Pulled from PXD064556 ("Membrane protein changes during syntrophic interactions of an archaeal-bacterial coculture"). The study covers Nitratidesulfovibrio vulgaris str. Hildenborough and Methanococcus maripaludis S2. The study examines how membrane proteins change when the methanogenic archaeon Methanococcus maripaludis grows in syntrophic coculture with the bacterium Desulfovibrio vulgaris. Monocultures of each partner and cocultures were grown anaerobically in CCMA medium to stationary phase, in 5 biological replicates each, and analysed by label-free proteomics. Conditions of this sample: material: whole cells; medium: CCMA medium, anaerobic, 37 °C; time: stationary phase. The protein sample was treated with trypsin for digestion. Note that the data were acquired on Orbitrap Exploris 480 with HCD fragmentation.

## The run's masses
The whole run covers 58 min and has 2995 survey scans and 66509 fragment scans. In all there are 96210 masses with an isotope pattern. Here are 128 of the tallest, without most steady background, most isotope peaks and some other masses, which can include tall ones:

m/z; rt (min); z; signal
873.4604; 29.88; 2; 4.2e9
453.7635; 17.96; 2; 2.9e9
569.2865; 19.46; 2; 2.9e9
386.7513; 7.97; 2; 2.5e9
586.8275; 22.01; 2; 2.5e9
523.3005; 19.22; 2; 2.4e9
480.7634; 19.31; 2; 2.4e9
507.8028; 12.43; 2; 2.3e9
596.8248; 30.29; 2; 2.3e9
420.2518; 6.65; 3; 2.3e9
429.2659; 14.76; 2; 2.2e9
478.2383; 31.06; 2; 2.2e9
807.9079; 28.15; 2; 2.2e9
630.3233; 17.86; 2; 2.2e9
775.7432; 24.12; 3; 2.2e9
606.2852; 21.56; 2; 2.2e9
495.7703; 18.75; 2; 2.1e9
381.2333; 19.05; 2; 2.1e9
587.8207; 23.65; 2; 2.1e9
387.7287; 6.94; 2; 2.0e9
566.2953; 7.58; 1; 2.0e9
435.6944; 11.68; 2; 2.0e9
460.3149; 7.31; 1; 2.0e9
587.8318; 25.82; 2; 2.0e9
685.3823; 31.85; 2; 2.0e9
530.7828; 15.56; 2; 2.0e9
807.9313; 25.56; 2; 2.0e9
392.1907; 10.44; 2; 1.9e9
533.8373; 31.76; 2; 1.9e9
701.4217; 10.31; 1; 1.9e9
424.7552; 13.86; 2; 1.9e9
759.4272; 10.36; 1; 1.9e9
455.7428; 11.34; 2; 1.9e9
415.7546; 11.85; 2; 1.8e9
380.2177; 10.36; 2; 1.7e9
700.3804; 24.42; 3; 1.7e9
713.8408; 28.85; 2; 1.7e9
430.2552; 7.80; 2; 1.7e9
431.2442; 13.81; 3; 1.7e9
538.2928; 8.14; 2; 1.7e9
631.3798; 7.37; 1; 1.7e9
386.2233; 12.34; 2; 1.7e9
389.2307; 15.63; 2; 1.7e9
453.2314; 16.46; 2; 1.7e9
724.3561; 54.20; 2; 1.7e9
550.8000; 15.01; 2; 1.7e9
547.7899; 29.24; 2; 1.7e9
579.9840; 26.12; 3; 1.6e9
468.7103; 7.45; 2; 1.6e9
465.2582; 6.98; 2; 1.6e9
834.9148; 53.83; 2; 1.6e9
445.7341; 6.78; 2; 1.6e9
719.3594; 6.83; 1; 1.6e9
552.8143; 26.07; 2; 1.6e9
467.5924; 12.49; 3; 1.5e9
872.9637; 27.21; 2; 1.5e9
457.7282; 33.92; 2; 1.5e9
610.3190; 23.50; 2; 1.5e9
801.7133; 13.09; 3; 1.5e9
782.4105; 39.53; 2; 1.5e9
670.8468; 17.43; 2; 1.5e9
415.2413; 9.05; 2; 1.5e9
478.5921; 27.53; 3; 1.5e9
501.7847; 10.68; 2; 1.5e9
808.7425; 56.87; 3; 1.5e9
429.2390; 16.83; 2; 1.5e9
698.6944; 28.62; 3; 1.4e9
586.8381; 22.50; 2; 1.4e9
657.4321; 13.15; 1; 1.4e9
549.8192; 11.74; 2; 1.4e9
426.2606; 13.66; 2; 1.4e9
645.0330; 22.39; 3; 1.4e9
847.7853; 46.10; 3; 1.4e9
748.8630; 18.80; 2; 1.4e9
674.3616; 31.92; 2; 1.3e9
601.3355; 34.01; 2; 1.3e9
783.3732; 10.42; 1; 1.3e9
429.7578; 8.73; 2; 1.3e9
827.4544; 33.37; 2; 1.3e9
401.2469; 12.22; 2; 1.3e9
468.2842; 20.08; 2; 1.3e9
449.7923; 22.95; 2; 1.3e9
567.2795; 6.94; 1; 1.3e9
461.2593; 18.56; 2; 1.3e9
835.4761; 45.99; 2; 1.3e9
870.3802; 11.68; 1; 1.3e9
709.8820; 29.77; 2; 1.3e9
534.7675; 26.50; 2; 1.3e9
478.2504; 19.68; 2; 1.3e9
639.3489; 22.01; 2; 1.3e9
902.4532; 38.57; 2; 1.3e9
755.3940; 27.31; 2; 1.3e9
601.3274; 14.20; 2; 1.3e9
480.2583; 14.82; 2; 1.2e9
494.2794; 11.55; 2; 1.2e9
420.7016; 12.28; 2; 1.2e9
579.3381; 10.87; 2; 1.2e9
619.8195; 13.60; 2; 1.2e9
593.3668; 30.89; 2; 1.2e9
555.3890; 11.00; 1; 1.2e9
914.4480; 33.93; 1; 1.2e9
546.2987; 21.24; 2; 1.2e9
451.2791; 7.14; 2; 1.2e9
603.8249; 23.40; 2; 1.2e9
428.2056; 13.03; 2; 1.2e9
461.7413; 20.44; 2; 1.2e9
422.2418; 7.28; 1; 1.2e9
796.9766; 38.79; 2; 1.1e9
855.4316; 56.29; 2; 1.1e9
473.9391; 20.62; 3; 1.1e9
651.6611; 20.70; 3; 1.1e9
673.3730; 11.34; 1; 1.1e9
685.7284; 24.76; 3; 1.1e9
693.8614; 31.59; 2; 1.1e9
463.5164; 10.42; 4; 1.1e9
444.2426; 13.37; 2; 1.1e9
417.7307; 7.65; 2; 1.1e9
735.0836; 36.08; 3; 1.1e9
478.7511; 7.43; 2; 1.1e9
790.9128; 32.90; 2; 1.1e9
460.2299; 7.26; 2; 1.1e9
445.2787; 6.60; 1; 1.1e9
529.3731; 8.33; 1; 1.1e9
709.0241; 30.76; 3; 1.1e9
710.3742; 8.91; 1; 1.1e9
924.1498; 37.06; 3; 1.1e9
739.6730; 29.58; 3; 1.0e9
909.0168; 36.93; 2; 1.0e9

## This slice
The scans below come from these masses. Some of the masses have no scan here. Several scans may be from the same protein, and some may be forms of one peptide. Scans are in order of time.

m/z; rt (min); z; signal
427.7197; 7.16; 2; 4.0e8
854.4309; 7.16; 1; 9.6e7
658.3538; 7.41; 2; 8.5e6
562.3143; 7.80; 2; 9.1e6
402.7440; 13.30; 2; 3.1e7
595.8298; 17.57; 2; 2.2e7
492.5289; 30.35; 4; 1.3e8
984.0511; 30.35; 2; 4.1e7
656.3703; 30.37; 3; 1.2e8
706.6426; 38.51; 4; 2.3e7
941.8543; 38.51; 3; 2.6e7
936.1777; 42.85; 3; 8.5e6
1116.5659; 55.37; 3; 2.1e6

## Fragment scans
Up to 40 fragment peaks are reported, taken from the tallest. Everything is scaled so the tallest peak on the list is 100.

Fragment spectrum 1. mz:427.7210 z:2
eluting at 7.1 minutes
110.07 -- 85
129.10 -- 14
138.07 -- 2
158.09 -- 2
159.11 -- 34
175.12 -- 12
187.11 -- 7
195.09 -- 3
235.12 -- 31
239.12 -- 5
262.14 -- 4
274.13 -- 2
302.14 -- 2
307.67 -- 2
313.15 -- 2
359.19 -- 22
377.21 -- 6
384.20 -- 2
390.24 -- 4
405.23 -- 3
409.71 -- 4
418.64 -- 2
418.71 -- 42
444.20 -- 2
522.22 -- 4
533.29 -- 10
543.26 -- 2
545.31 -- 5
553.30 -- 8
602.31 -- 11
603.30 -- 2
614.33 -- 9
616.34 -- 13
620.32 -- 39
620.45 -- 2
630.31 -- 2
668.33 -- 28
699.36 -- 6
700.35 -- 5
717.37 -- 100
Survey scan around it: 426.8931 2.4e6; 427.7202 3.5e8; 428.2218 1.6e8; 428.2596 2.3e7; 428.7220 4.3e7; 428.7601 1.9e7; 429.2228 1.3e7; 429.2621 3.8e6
Putative peptide: HPSQMVR
Confidence: 0.99
Identified fragments:
y1: 175.12
y3: 405.23
y4: 533.29
y5: 620.32
y6: 717.37
y6^2: 359.19
b2: 235.12
y1-NH3: 158.09
y5-H2O: 602.31
y6-H2O: 699.36
y6-NH3: 700.35
precursor-H2O^2: 418.71
PSQ internal: 313.15
PSQM internal: 444.20
PSQMV internal: 543.26
immonium H: 110.07

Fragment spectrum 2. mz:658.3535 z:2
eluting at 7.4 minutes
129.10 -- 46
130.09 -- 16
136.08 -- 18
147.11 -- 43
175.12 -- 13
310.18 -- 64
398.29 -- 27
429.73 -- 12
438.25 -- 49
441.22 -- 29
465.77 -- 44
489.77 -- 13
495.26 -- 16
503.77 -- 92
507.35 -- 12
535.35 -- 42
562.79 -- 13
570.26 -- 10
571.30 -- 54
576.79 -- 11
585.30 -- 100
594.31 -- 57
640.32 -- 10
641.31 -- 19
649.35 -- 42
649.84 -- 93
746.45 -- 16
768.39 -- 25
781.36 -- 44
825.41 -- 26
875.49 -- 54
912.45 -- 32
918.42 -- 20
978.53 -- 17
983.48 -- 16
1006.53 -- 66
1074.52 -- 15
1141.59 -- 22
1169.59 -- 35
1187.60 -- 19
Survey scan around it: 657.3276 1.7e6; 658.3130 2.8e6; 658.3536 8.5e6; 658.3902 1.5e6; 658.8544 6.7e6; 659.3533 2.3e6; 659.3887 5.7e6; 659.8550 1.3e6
Putative peptide: KIRHPNEMYK
Confidence: 0.99
Identified fragments:
y1: 147.11
y2: 310.18
y3: 441.22
y4: 570.26
y6: 781.36
y7: 918.42
y8: 1074.52
y9: 1187.60
y9^2: 594.31
b3: 398.29
b4: 535.35
b6: 746.45
b7: 875.49
b7^2: 438.25
b8: 1006.53
b8^2: 503.77
b9: 1169.59
b9^2: 585.30
y1-H2O: 129.10
y1-NH3: 130.09
b7-NH3^2: 429.73
b8-NH3^2: 495.26
b9-NH3^2: 576.79
a4: 507.35
a8: 978.53
a9: 1141.59
precursor-H2O^2: 649.35
precursor-NH3^2: 649.84
immonium Y: 136.08

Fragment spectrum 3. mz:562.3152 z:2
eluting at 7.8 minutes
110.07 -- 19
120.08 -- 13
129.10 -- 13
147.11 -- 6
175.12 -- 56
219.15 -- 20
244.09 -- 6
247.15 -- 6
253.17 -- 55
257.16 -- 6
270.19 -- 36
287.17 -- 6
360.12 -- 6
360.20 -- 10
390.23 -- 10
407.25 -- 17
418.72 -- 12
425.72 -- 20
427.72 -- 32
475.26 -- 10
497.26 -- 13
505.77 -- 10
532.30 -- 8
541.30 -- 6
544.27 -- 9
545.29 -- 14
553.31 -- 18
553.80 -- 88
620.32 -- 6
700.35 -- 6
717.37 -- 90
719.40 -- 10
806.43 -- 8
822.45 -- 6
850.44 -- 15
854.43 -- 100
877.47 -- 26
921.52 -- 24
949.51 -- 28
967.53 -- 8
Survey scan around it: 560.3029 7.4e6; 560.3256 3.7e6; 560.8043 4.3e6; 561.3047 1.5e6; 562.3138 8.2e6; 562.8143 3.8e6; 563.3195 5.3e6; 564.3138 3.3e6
Against scan 1, the neutral mass is about 269.19 Da heavier. Recurring here: that scan's y1, y5 and y6.
Putative peptide: LRHPSQMVR
Confidence: 0.99
Identified fragments:
y1: 175.12
y5: 620.32
y6: 717.37
y7: 854.43
y7^2: 427.72
y8^2: 505.77
b2: 270.19
b3: 407.25
b6: 719.40
b6^2: 360.20
b7: 850.44
b7^2: 425.72
b8: 949.51
b8^2: 475.26
y2-NH3: 257.16
y6-NH3: 700.35
y7-H2O^2: 418.72
y8-NH3^2: 497.26
b2-NH3: 253.17
b3-NH3: 390.23
a7: 822.45
a8: 921.52
precursor-H2O^2: 553.31
precursor-NH3^2: 553.80
immonium H: 110.07

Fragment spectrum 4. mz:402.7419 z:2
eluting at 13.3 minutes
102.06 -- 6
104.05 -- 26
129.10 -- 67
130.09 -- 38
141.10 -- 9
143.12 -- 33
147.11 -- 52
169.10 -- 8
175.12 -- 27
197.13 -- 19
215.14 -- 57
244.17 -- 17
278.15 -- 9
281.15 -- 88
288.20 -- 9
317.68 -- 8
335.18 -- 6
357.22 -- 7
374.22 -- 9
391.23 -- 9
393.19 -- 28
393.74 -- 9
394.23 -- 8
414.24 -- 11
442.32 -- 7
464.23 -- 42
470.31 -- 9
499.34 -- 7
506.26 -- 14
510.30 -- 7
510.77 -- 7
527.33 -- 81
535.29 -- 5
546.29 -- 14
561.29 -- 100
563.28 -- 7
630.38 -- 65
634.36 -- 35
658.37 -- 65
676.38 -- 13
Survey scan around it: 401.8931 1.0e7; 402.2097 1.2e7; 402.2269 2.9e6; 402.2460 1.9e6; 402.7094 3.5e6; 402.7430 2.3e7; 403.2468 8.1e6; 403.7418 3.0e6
Putative peptide: RISLGMK
Confidence: 0.99
Identified fragments:
y1: 147.11
y2: 278.15
y3: 335.18
y5: 535.29
b3: 357.22
b4: 470.31
b5: 527.33
b6: 658.37
y1-H2O: 129.10
y1-NH3: 130.09
b5-NH3: 510.30
a4: 442.32
a5: 499.34
a6: 630.38
precursor-H2O^2: 393.74
precursor-NH3^2: 394.23
immonium M: 104.05
Likely also present: GLKDFPK/2 at m/z 402.74, with y2 244.17, y3 391.23, b4 414.24, y4 506.26, y5 634.36

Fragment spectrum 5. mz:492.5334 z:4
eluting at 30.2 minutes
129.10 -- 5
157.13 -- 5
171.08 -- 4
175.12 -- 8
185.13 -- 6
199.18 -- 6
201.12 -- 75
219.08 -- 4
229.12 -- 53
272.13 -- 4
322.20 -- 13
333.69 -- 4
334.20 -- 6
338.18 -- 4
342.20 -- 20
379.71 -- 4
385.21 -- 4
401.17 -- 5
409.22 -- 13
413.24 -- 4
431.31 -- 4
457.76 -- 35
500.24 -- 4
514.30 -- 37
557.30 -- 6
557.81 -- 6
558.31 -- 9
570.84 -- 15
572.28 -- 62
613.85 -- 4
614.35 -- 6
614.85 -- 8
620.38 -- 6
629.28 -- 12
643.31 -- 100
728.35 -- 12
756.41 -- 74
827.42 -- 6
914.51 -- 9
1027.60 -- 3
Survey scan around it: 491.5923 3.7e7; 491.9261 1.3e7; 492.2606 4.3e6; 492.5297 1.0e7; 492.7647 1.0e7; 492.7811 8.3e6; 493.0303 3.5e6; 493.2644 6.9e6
Putative peptide: VGDEVEVVILGVDPDKKR
Confidence: 0.90
Identified fragments:
y1: 175.12
y3: 431.31
y5^2: 322.20
y6^2: 379.71
y8: 914.51
y8^2: 457.76
y9: 1027.60
y9^2: 514.30
y10^2: 570.84
y11^2: 620.38
b3: 272.13
b4: 401.17
b5: 500.24
b6: 629.28
b7: 728.35
b8: 827.42
a2: 129.10
Likely also present: DLLAYAYR/2 at m/z 492.76, with b2 229.12, y2 338.18, b3 342.20, y3 409.22, b4 413.24, y4 572.28, y6 756.41

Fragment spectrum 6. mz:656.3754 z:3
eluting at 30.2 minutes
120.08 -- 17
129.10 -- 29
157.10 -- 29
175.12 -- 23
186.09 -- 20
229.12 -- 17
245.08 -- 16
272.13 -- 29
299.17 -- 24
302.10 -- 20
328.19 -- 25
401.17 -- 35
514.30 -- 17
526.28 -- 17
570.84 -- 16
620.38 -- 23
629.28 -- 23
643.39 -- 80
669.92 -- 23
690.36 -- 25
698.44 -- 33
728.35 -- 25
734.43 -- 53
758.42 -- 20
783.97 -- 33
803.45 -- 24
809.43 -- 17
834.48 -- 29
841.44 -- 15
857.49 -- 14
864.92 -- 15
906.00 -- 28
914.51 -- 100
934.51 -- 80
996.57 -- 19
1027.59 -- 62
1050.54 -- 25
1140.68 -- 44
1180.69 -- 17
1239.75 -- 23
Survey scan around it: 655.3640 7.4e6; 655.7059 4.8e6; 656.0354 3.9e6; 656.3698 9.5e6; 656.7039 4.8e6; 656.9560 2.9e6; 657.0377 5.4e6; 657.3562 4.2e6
Same neutral mass as scan 5, at another charge and at about the same time. The peaks in common include scan 5's b6, b7, y1, y8, y9, y9^2, y10^2 and y11^2.
Putative peptide: VGDEVEVVILGVDPDKKR
Confidence: 0.90
Identified fragments:
y1: 175.12
y5: 643.39
y6: 758.42
y7: 857.49
y8: 914.51
y9: 1027.59
y9^2: 514.30
y10: 1140.68
y10^2: 570.84
y11: 1239.75
y11^2: 620.38
y12^2: 669.92
y13^2: 734.43
y14^2: 783.97
y16^2: 906.00
y17^2: 934.51
b2: 157.10
b3: 272.13
b4: 401.17
b6: 629.28
b7: 728.35
a2: 129.10
EV internal: 229.12
DE internal: 245.08
GDE internal: 302.10
VEV internal: 328.19

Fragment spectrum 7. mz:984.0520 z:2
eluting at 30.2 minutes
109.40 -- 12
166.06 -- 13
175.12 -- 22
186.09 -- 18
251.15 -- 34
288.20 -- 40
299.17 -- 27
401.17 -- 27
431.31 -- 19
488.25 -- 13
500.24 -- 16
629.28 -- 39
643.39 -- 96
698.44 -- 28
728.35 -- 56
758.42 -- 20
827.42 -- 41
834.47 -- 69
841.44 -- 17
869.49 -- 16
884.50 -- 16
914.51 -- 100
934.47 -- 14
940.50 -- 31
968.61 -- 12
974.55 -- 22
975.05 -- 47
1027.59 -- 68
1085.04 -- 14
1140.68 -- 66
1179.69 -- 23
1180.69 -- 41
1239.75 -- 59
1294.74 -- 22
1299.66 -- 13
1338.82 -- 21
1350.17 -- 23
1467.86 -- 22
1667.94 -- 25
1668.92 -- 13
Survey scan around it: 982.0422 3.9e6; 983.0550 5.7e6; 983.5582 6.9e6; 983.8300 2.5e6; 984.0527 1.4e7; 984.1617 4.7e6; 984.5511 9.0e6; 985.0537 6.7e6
Same neutral mass as scan 6, in a different charge state and at about the same time. Shared peaks include that scan's b7, y1, y5, y6, y8, y9, y10 and y11.
Putative peptide: VGDEVEVVILGVDPDKKR
Confidence: 0.99
Identified fragments:
y1: 175.12
y3: 431.31
y5: 643.39
y6: 758.42
y8: 914.51
y9: 1027.59
y10: 1140.68
y11: 1239.75
y12: 1338.82
y13: 1467.86
b4: 401.17
b5: 500.24
b6: 629.28
b7: 728.35
b8: 827.42
b9: 940.50
precursor-H2O^2: 975.05

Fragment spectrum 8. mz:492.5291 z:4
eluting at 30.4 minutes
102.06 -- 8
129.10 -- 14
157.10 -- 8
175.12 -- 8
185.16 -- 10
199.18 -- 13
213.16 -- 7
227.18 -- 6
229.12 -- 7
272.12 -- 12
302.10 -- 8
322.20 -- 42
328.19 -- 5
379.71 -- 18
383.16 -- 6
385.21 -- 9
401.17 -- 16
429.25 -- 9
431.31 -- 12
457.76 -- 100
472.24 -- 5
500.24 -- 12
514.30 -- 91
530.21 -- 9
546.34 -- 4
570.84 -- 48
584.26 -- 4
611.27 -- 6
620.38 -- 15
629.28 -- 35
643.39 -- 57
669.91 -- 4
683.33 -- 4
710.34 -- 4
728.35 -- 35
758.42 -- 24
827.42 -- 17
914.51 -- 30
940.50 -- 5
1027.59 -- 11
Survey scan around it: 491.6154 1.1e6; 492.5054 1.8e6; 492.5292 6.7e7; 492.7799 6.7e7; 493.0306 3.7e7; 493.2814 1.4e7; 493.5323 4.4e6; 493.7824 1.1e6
Same neutral mass as scan 7, at another charge and at about the same time. Recurring here: that scan's b8, b9, y1, y3, y5, y6, y8 and y9.
Putative peptide: VGDEVEVVILGVDPDKKR
Confidence: 0.99
Identified fragments:
y1: 175.12
y3: 431.31
y4: 546.34
y5: 643.39
y5^2: 322.20
y6: 758.42
y6^2: 379.71
y7^2: 429.25
y8: 914.51
y8^2: 457.76
y9: 1027.59
y9^2: 514.30
y10^2: 570.84
y11^2: 620.38
y12^2: 669.91
b2: 157.10
b3: 272.12
b4: 401.17
b5: 500.24
b6: 629.28
b7: 728.35
b8: 827.42
b9: 940.50
b4-H2O: 383.16
b6-H2O: 611.27
b7-H2O: 710.34
a2: 129.10
a5: 472.24
VI-CO internal: 185.16
IL-CO internal: 199.18
VI internal: 213.16
IL internal: 227.18
EV internal: 229.12
GDE internal: 302.10
VEV internal: 328.19
LGVD internal: 385.21
immonium E: 102.06

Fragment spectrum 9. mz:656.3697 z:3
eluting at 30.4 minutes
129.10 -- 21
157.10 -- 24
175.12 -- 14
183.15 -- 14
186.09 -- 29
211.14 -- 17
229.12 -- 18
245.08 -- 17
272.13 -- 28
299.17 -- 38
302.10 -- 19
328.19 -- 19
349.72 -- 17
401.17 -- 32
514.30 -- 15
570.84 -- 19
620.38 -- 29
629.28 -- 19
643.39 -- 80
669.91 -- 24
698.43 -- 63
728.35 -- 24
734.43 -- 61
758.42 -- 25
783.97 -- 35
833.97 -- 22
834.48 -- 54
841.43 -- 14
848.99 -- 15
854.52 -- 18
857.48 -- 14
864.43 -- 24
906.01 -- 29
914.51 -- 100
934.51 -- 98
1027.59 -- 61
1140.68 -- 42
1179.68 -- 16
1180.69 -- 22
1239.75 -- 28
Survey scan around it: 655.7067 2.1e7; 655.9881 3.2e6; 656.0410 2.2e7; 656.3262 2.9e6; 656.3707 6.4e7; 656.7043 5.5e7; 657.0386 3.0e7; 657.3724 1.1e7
Same neutral mass as scan 8, in a different charge state and at about the same time. The peaks in common include that scan's y5, y6, y8, y9, y9^2, y10^2, y11^2 and y12^2.
Putative peptide: VGDEVEVVILGVDPDKKR
Confidence: 0.99
Identified fragments:
y1: 175.12
y5: 643.39
y6: 758.42
y7: 857.48
y8: 914.51
y9: 1027.59
y9^2: 514.30
y10: 1140.68
y10^2: 570.84
y11: 1239.75
y11^2: 620.38
y12^2: 669.91
y13^2: 734.43
y14^2: 783.97
y16^2: 906.01
y17^2: 934.51
b2: 157.10
b3: 272.13
b4: 401.17
b6: 629.28
b7: 728.35
a2: 129.10
EV internal: 229.12
DE internal: 245.08
GDE internal: 302.10
VEV internal: 328.19

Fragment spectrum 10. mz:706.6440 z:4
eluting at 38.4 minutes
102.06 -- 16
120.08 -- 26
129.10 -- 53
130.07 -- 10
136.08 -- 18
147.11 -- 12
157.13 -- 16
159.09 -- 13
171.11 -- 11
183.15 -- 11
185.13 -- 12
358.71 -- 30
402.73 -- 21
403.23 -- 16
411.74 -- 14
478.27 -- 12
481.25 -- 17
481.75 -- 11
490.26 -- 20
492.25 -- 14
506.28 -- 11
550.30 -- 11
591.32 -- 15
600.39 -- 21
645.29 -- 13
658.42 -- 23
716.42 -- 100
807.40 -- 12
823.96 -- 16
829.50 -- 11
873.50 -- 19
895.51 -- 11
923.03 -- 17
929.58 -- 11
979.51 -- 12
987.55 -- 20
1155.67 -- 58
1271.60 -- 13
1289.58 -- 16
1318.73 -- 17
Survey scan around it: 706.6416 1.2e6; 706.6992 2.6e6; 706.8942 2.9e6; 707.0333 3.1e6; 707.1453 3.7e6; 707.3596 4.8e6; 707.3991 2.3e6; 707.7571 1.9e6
Putative peptide: QVKPNPWEVVAEKYPEGTILEGVIK
Confidence: 0.90
Identified fragments:
y1: 147.11
y6: 658.42
y9: 929.58
y11: 1155.67
y12: 1318.73
y15^2: 823.96
y16^2: 873.50
y17^2: 923.03
y18^2: 987.55
b8: 979.51
b8^2: 490.26
y1-H2O: 129.10
b5-NH3: 550.30
b8-H2O^2: 481.25
b8-NH3^2: 481.75
AEKY internal: 492.25
immonium E: 102.06
immonium Y: 136.08
immonium W: 159.09
Likely also present: EGLQNREEGFELPLMSLR/3 at m/z 706.70, with y4 506.28, y6 716.42, y7 829.50, b11 1289.58

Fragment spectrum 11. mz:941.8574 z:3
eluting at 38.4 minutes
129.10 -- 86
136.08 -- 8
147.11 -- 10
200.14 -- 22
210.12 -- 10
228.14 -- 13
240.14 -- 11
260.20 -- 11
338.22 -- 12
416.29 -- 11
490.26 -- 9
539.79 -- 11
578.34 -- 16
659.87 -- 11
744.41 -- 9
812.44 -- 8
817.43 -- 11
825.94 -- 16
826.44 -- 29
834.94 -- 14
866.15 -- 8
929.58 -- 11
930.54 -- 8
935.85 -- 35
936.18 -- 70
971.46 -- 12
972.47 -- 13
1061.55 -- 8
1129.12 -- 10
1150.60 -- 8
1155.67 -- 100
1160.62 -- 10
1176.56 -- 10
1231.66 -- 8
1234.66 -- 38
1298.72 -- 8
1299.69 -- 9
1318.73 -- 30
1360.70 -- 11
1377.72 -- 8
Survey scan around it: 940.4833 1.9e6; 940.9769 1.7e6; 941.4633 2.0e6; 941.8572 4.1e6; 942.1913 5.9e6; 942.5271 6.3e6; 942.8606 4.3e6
The same neutral mass as scan 10, in a different charge state and at about the same time. Recurring here: scan 10's b8^2, y1, y9, y11 and y12.
Putative peptide: QVKPNPWEVVAEKYPEGTILEGVIK
Confidence: 0.99
Identified fragments:
y1: 147.11
y2: 260.20
y4: 416.29
y9: 929.58
y11: 1155.67
y11^2: 578.34
y12: 1318.73
y12^2: 659.87
y20^2: 1129.12
y22^2: 1234.66
y23^2: 1298.72
y23^3: 866.15
b2: 228.14
b8^2: 490.26
b9^2: 539.79
b12: 1377.72
b14^2: 834.94
y1-H2O: 129.10
b2-H2O: 210.12
b3-H2O: 338.22
b9-NH3: 1061.55
b10-NH3: 1160.62
b11-NH3: 1231.66
b12-NH3: 1360.70
b13-H2O^2: 744.41
b14-H2O^2: 825.94
b14-NH3^2: 826.44
a2: 200.14
precursor-H2O^3: 935.85
precursor-NH3^3: 936.18
immonium Y: 136.08

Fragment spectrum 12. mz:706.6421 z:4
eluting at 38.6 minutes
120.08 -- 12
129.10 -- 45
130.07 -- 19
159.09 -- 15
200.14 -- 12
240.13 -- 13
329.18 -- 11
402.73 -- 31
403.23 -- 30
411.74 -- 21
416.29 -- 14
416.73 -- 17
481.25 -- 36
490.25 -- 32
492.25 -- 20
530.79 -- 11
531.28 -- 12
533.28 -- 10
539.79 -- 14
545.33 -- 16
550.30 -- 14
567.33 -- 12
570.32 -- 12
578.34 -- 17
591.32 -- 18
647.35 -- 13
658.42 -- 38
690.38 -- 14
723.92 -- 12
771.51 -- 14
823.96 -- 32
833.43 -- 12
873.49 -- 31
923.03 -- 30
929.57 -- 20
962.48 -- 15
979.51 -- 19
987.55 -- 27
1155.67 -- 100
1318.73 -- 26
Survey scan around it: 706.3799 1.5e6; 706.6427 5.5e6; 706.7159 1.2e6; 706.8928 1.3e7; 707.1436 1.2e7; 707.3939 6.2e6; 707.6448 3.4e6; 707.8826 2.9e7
Same precursor as scan 10 and at about the same time. Recurring here: that scan's y6, y9, y11, y12, y15^2, y16^2, y17^2 and y18^2.
Putative peptide: QVKPNPWEVVAEKYPEGTILEGVIK
Confidence: 0.99
Identified fragments:
y4: 416.29
y5: 545.33
y6: 658.42
y7: 771.51
y9: 929.57
y11: 1155.67
y11^2: 578.34
y12: 1318.73
y13^2: 723.92
y15^2: 823.96
y16^2: 873.49
y17^2: 923.03
y18^2: 987.55
b5: 567.33
b8: 979.51
b8^2: 490.25
b9^2: 539.79
y1-H2O: 129.10
b5-NH3: 550.30
b6-NH3: 647.35
b7-NH3: 833.43
b7-H2O^2: 416.73
b8-NH3: 962.48
b8-H2O^2: 481.25
b9-H2O^2: 530.79
b9-NH3^2: 531.28
a2: 200.14
AEK internal: 329.18
AEKY internal: 492.25
immonium W: 159.09

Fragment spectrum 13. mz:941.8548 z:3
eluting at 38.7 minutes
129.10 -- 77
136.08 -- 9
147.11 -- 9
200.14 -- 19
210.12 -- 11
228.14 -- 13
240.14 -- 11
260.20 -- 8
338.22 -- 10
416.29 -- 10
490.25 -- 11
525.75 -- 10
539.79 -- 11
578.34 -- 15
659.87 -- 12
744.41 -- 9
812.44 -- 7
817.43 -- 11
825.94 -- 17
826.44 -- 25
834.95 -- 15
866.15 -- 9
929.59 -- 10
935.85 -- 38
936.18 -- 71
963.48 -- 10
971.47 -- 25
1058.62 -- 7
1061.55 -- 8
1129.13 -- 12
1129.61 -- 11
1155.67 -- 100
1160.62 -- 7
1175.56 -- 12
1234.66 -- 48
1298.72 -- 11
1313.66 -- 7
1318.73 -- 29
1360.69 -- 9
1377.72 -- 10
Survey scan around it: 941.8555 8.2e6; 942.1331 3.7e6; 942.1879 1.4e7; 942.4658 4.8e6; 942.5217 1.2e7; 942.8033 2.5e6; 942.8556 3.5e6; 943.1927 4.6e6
Same neutral mass as scan 12, at another charge and at about the same time. Recurring here: that scan's b8^2, b9^2, y4, y11, y11^2 and y12.
Putative peptide: QVKPNPWEVVAEKYPEGTILEGVIK
Confidence: 0.99
Identified fragments:
y1: 147.11
y2: 260.20
y4: 416.29
y10: 1058.62
y11: 1155.67
y11^2: 578.34
y12: 1318.73
y12^2: 659.87
y20^2: 1129.13
y22^2: 1234.66
y23^2: 1298.72
y23^3: 866.15
b2: 228.14
b8^2: 490.25
b9^2: 539.79
b12: 1377.72
b14^2: 834.95
y1-H2O: 129.10
b2-H2O: 210.12
b3-H2O: 338.22
b9-NH3: 1061.55
b10-NH3: 1160.62
b12-NH3: 1360.69
b13-H2O^2: 744.41
b14-H2O^2: 825.94
b14-NH3^2: 826.44
a2: 200.14
precursor-H2O^3: 935.85
precursor-NH3^3: 936.18
immonium Y: 136.08

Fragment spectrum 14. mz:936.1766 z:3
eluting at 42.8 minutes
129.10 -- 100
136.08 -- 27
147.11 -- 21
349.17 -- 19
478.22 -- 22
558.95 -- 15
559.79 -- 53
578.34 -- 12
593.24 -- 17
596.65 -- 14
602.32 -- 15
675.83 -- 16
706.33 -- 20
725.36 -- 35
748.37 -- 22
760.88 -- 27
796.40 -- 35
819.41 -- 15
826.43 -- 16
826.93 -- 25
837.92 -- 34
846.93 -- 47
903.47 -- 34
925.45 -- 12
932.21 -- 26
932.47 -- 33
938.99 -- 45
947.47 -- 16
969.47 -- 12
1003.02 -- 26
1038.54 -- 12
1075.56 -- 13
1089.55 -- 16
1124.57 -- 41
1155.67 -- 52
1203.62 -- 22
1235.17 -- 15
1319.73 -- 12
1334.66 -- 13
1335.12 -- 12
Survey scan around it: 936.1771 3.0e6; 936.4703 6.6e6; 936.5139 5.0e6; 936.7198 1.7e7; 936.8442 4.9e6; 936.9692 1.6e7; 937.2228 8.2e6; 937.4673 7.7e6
Relative to scan 13, this peptide measures about 17.03 Da lighter. The peaks in common include that scan's y1, y11 and y11^2. Moved by the same mass, divided by the ion's charge: that scan's b14^2 to 826.43.
Putative peptide: (pyro)-QVKPNPWEVVAEKYPEGTILEGVIK
Confidence: 0.60
Identified fragments:
y1: 147.11
y11: 1155.67
y11^2: 578.34
b14^2: 826.43
y1-H2O: 129.10
immonium Y: 136.08
b14^2 13C: 826.93
Likely also present: RAFRETLEDTMVAATLAQAGDYEGAKQILDESDK/4 at m/z 936.47, with y3 349.17, y4 478.22, y5 593.24, y6 706.33, y7 819.41, y8 947.47, y9 1075.56, y11 1203.62

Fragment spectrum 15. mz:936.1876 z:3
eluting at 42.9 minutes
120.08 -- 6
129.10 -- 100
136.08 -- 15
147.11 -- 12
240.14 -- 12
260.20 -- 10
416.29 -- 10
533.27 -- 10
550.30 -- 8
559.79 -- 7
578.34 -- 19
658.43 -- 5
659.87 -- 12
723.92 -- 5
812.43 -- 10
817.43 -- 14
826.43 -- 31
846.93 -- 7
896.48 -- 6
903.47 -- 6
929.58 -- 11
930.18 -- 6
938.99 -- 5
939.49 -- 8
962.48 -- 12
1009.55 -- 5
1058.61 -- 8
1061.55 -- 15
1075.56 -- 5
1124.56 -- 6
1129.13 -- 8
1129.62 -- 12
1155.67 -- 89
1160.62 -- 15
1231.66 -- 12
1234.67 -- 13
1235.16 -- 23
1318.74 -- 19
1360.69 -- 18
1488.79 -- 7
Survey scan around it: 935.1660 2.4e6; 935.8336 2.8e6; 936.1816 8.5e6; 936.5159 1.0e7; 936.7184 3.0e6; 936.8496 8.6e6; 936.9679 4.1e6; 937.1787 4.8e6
Against scan 12, this peptide measures about 17.00 Da lighter. The peaks in common include scan 12's y4, y9, y11, y11^2, y12 and y13^2.
Putative peptide: (pyro)-QVKPNPWEVVAEKYPEGTILEGVIK
Confidence: 0.90
Identified fragments:
y1: 147.11
y2: 260.20
y4: 416.29
y9: 929.58
y10: 1058.61
y11: 1155.67
y11^2: 578.34
y12: 1318.74
y12^2: 659.87
y13^2: 723.92
y20^2: 1129.13
y22^2: 1234.67
b5: 550.30
b8: 962.48
b9: 1061.55
b10: 1160.62
b11: 1231.66
b12: 1360.69
b13: 1488.79
b14^2: 826.43
b16^2: 939.49
y1-H2O: 129.10
b5-NH3: 533.27
b14-H2O^2: 817.43
precursor-H2O^3: 930.18
immonium Y: 136.08
y22^2 13C: 1235.16

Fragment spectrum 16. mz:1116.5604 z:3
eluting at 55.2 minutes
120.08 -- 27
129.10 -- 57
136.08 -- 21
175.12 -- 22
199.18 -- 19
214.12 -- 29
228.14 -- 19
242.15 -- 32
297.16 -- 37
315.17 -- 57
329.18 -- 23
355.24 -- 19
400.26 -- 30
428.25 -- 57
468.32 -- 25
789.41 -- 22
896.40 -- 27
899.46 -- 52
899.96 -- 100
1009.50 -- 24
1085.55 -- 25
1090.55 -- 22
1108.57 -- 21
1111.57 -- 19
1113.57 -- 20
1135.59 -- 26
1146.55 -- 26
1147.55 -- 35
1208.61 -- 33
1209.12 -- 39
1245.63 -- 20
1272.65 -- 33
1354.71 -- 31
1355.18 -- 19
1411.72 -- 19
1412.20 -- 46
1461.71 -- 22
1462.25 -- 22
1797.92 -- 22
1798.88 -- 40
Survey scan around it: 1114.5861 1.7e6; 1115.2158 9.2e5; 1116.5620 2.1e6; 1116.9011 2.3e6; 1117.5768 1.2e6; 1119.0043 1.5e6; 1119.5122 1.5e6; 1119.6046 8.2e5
Putative peptide: VTNLVDYGAFVELEPGVEGLVHISEMSWTR
Confidence: 0.60
Identified fragments:
y1: 175.12
y7: 896.40
y8: 1009.50
y9: 1146.55
y10: 1245.63
y16: 1797.92
y16^2: 899.46
b3: 315.17
b4: 428.25
b3-H2O: 297.16
TNL internal: 329.18
immonium F: 120.08
immonium Y: 136.08
y16^2 13C: 899.96
y9 13C: 1147.55

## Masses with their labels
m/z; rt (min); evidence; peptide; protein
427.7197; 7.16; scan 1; HPSQMVR; rpsA
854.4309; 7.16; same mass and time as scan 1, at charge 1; HPSQMVR; rpsA
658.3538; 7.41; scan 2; KIRHPNEMYK; rpsA
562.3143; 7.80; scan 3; LRHPSQMVR; rpsA
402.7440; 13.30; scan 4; RISLGMK; rpsA
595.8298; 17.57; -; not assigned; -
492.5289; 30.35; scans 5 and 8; VGDEVEVVILGVDPDKKR; rpsA
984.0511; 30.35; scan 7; VGDEVEVVILGVDPDKKR; rpsA
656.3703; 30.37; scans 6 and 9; VGDEVEVVILGVDPDKKR; rpsA
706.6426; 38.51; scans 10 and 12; QVKPNPWEVVAEKYPEGTILEGVIK; rpsA
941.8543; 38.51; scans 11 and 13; QVKPNPWEVVAEKYPEGTILEGVIK; rpsA
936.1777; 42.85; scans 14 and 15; (pyro)-QVKPNPWEVVAEKYPEGTILEGVIK; rpsA
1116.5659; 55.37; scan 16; VTNLVDYGAFVELEPGVEGLVHISEMSWTR (uncertain); rpsA, if the peptide is right

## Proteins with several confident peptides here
- Scans 1, 2, 3, 4, 5, 6, 7, 8, 9, 10, 11, 12, 13 and 15: 6 peptides of Small ribosomal subunit protein bS1 (rpsA, Q726F8, Nitratidesulfovibrio vulgaris). These scans cover residues 331-388 and 417-426 of its 577 residues. Scans 14 and 16 may belong here too.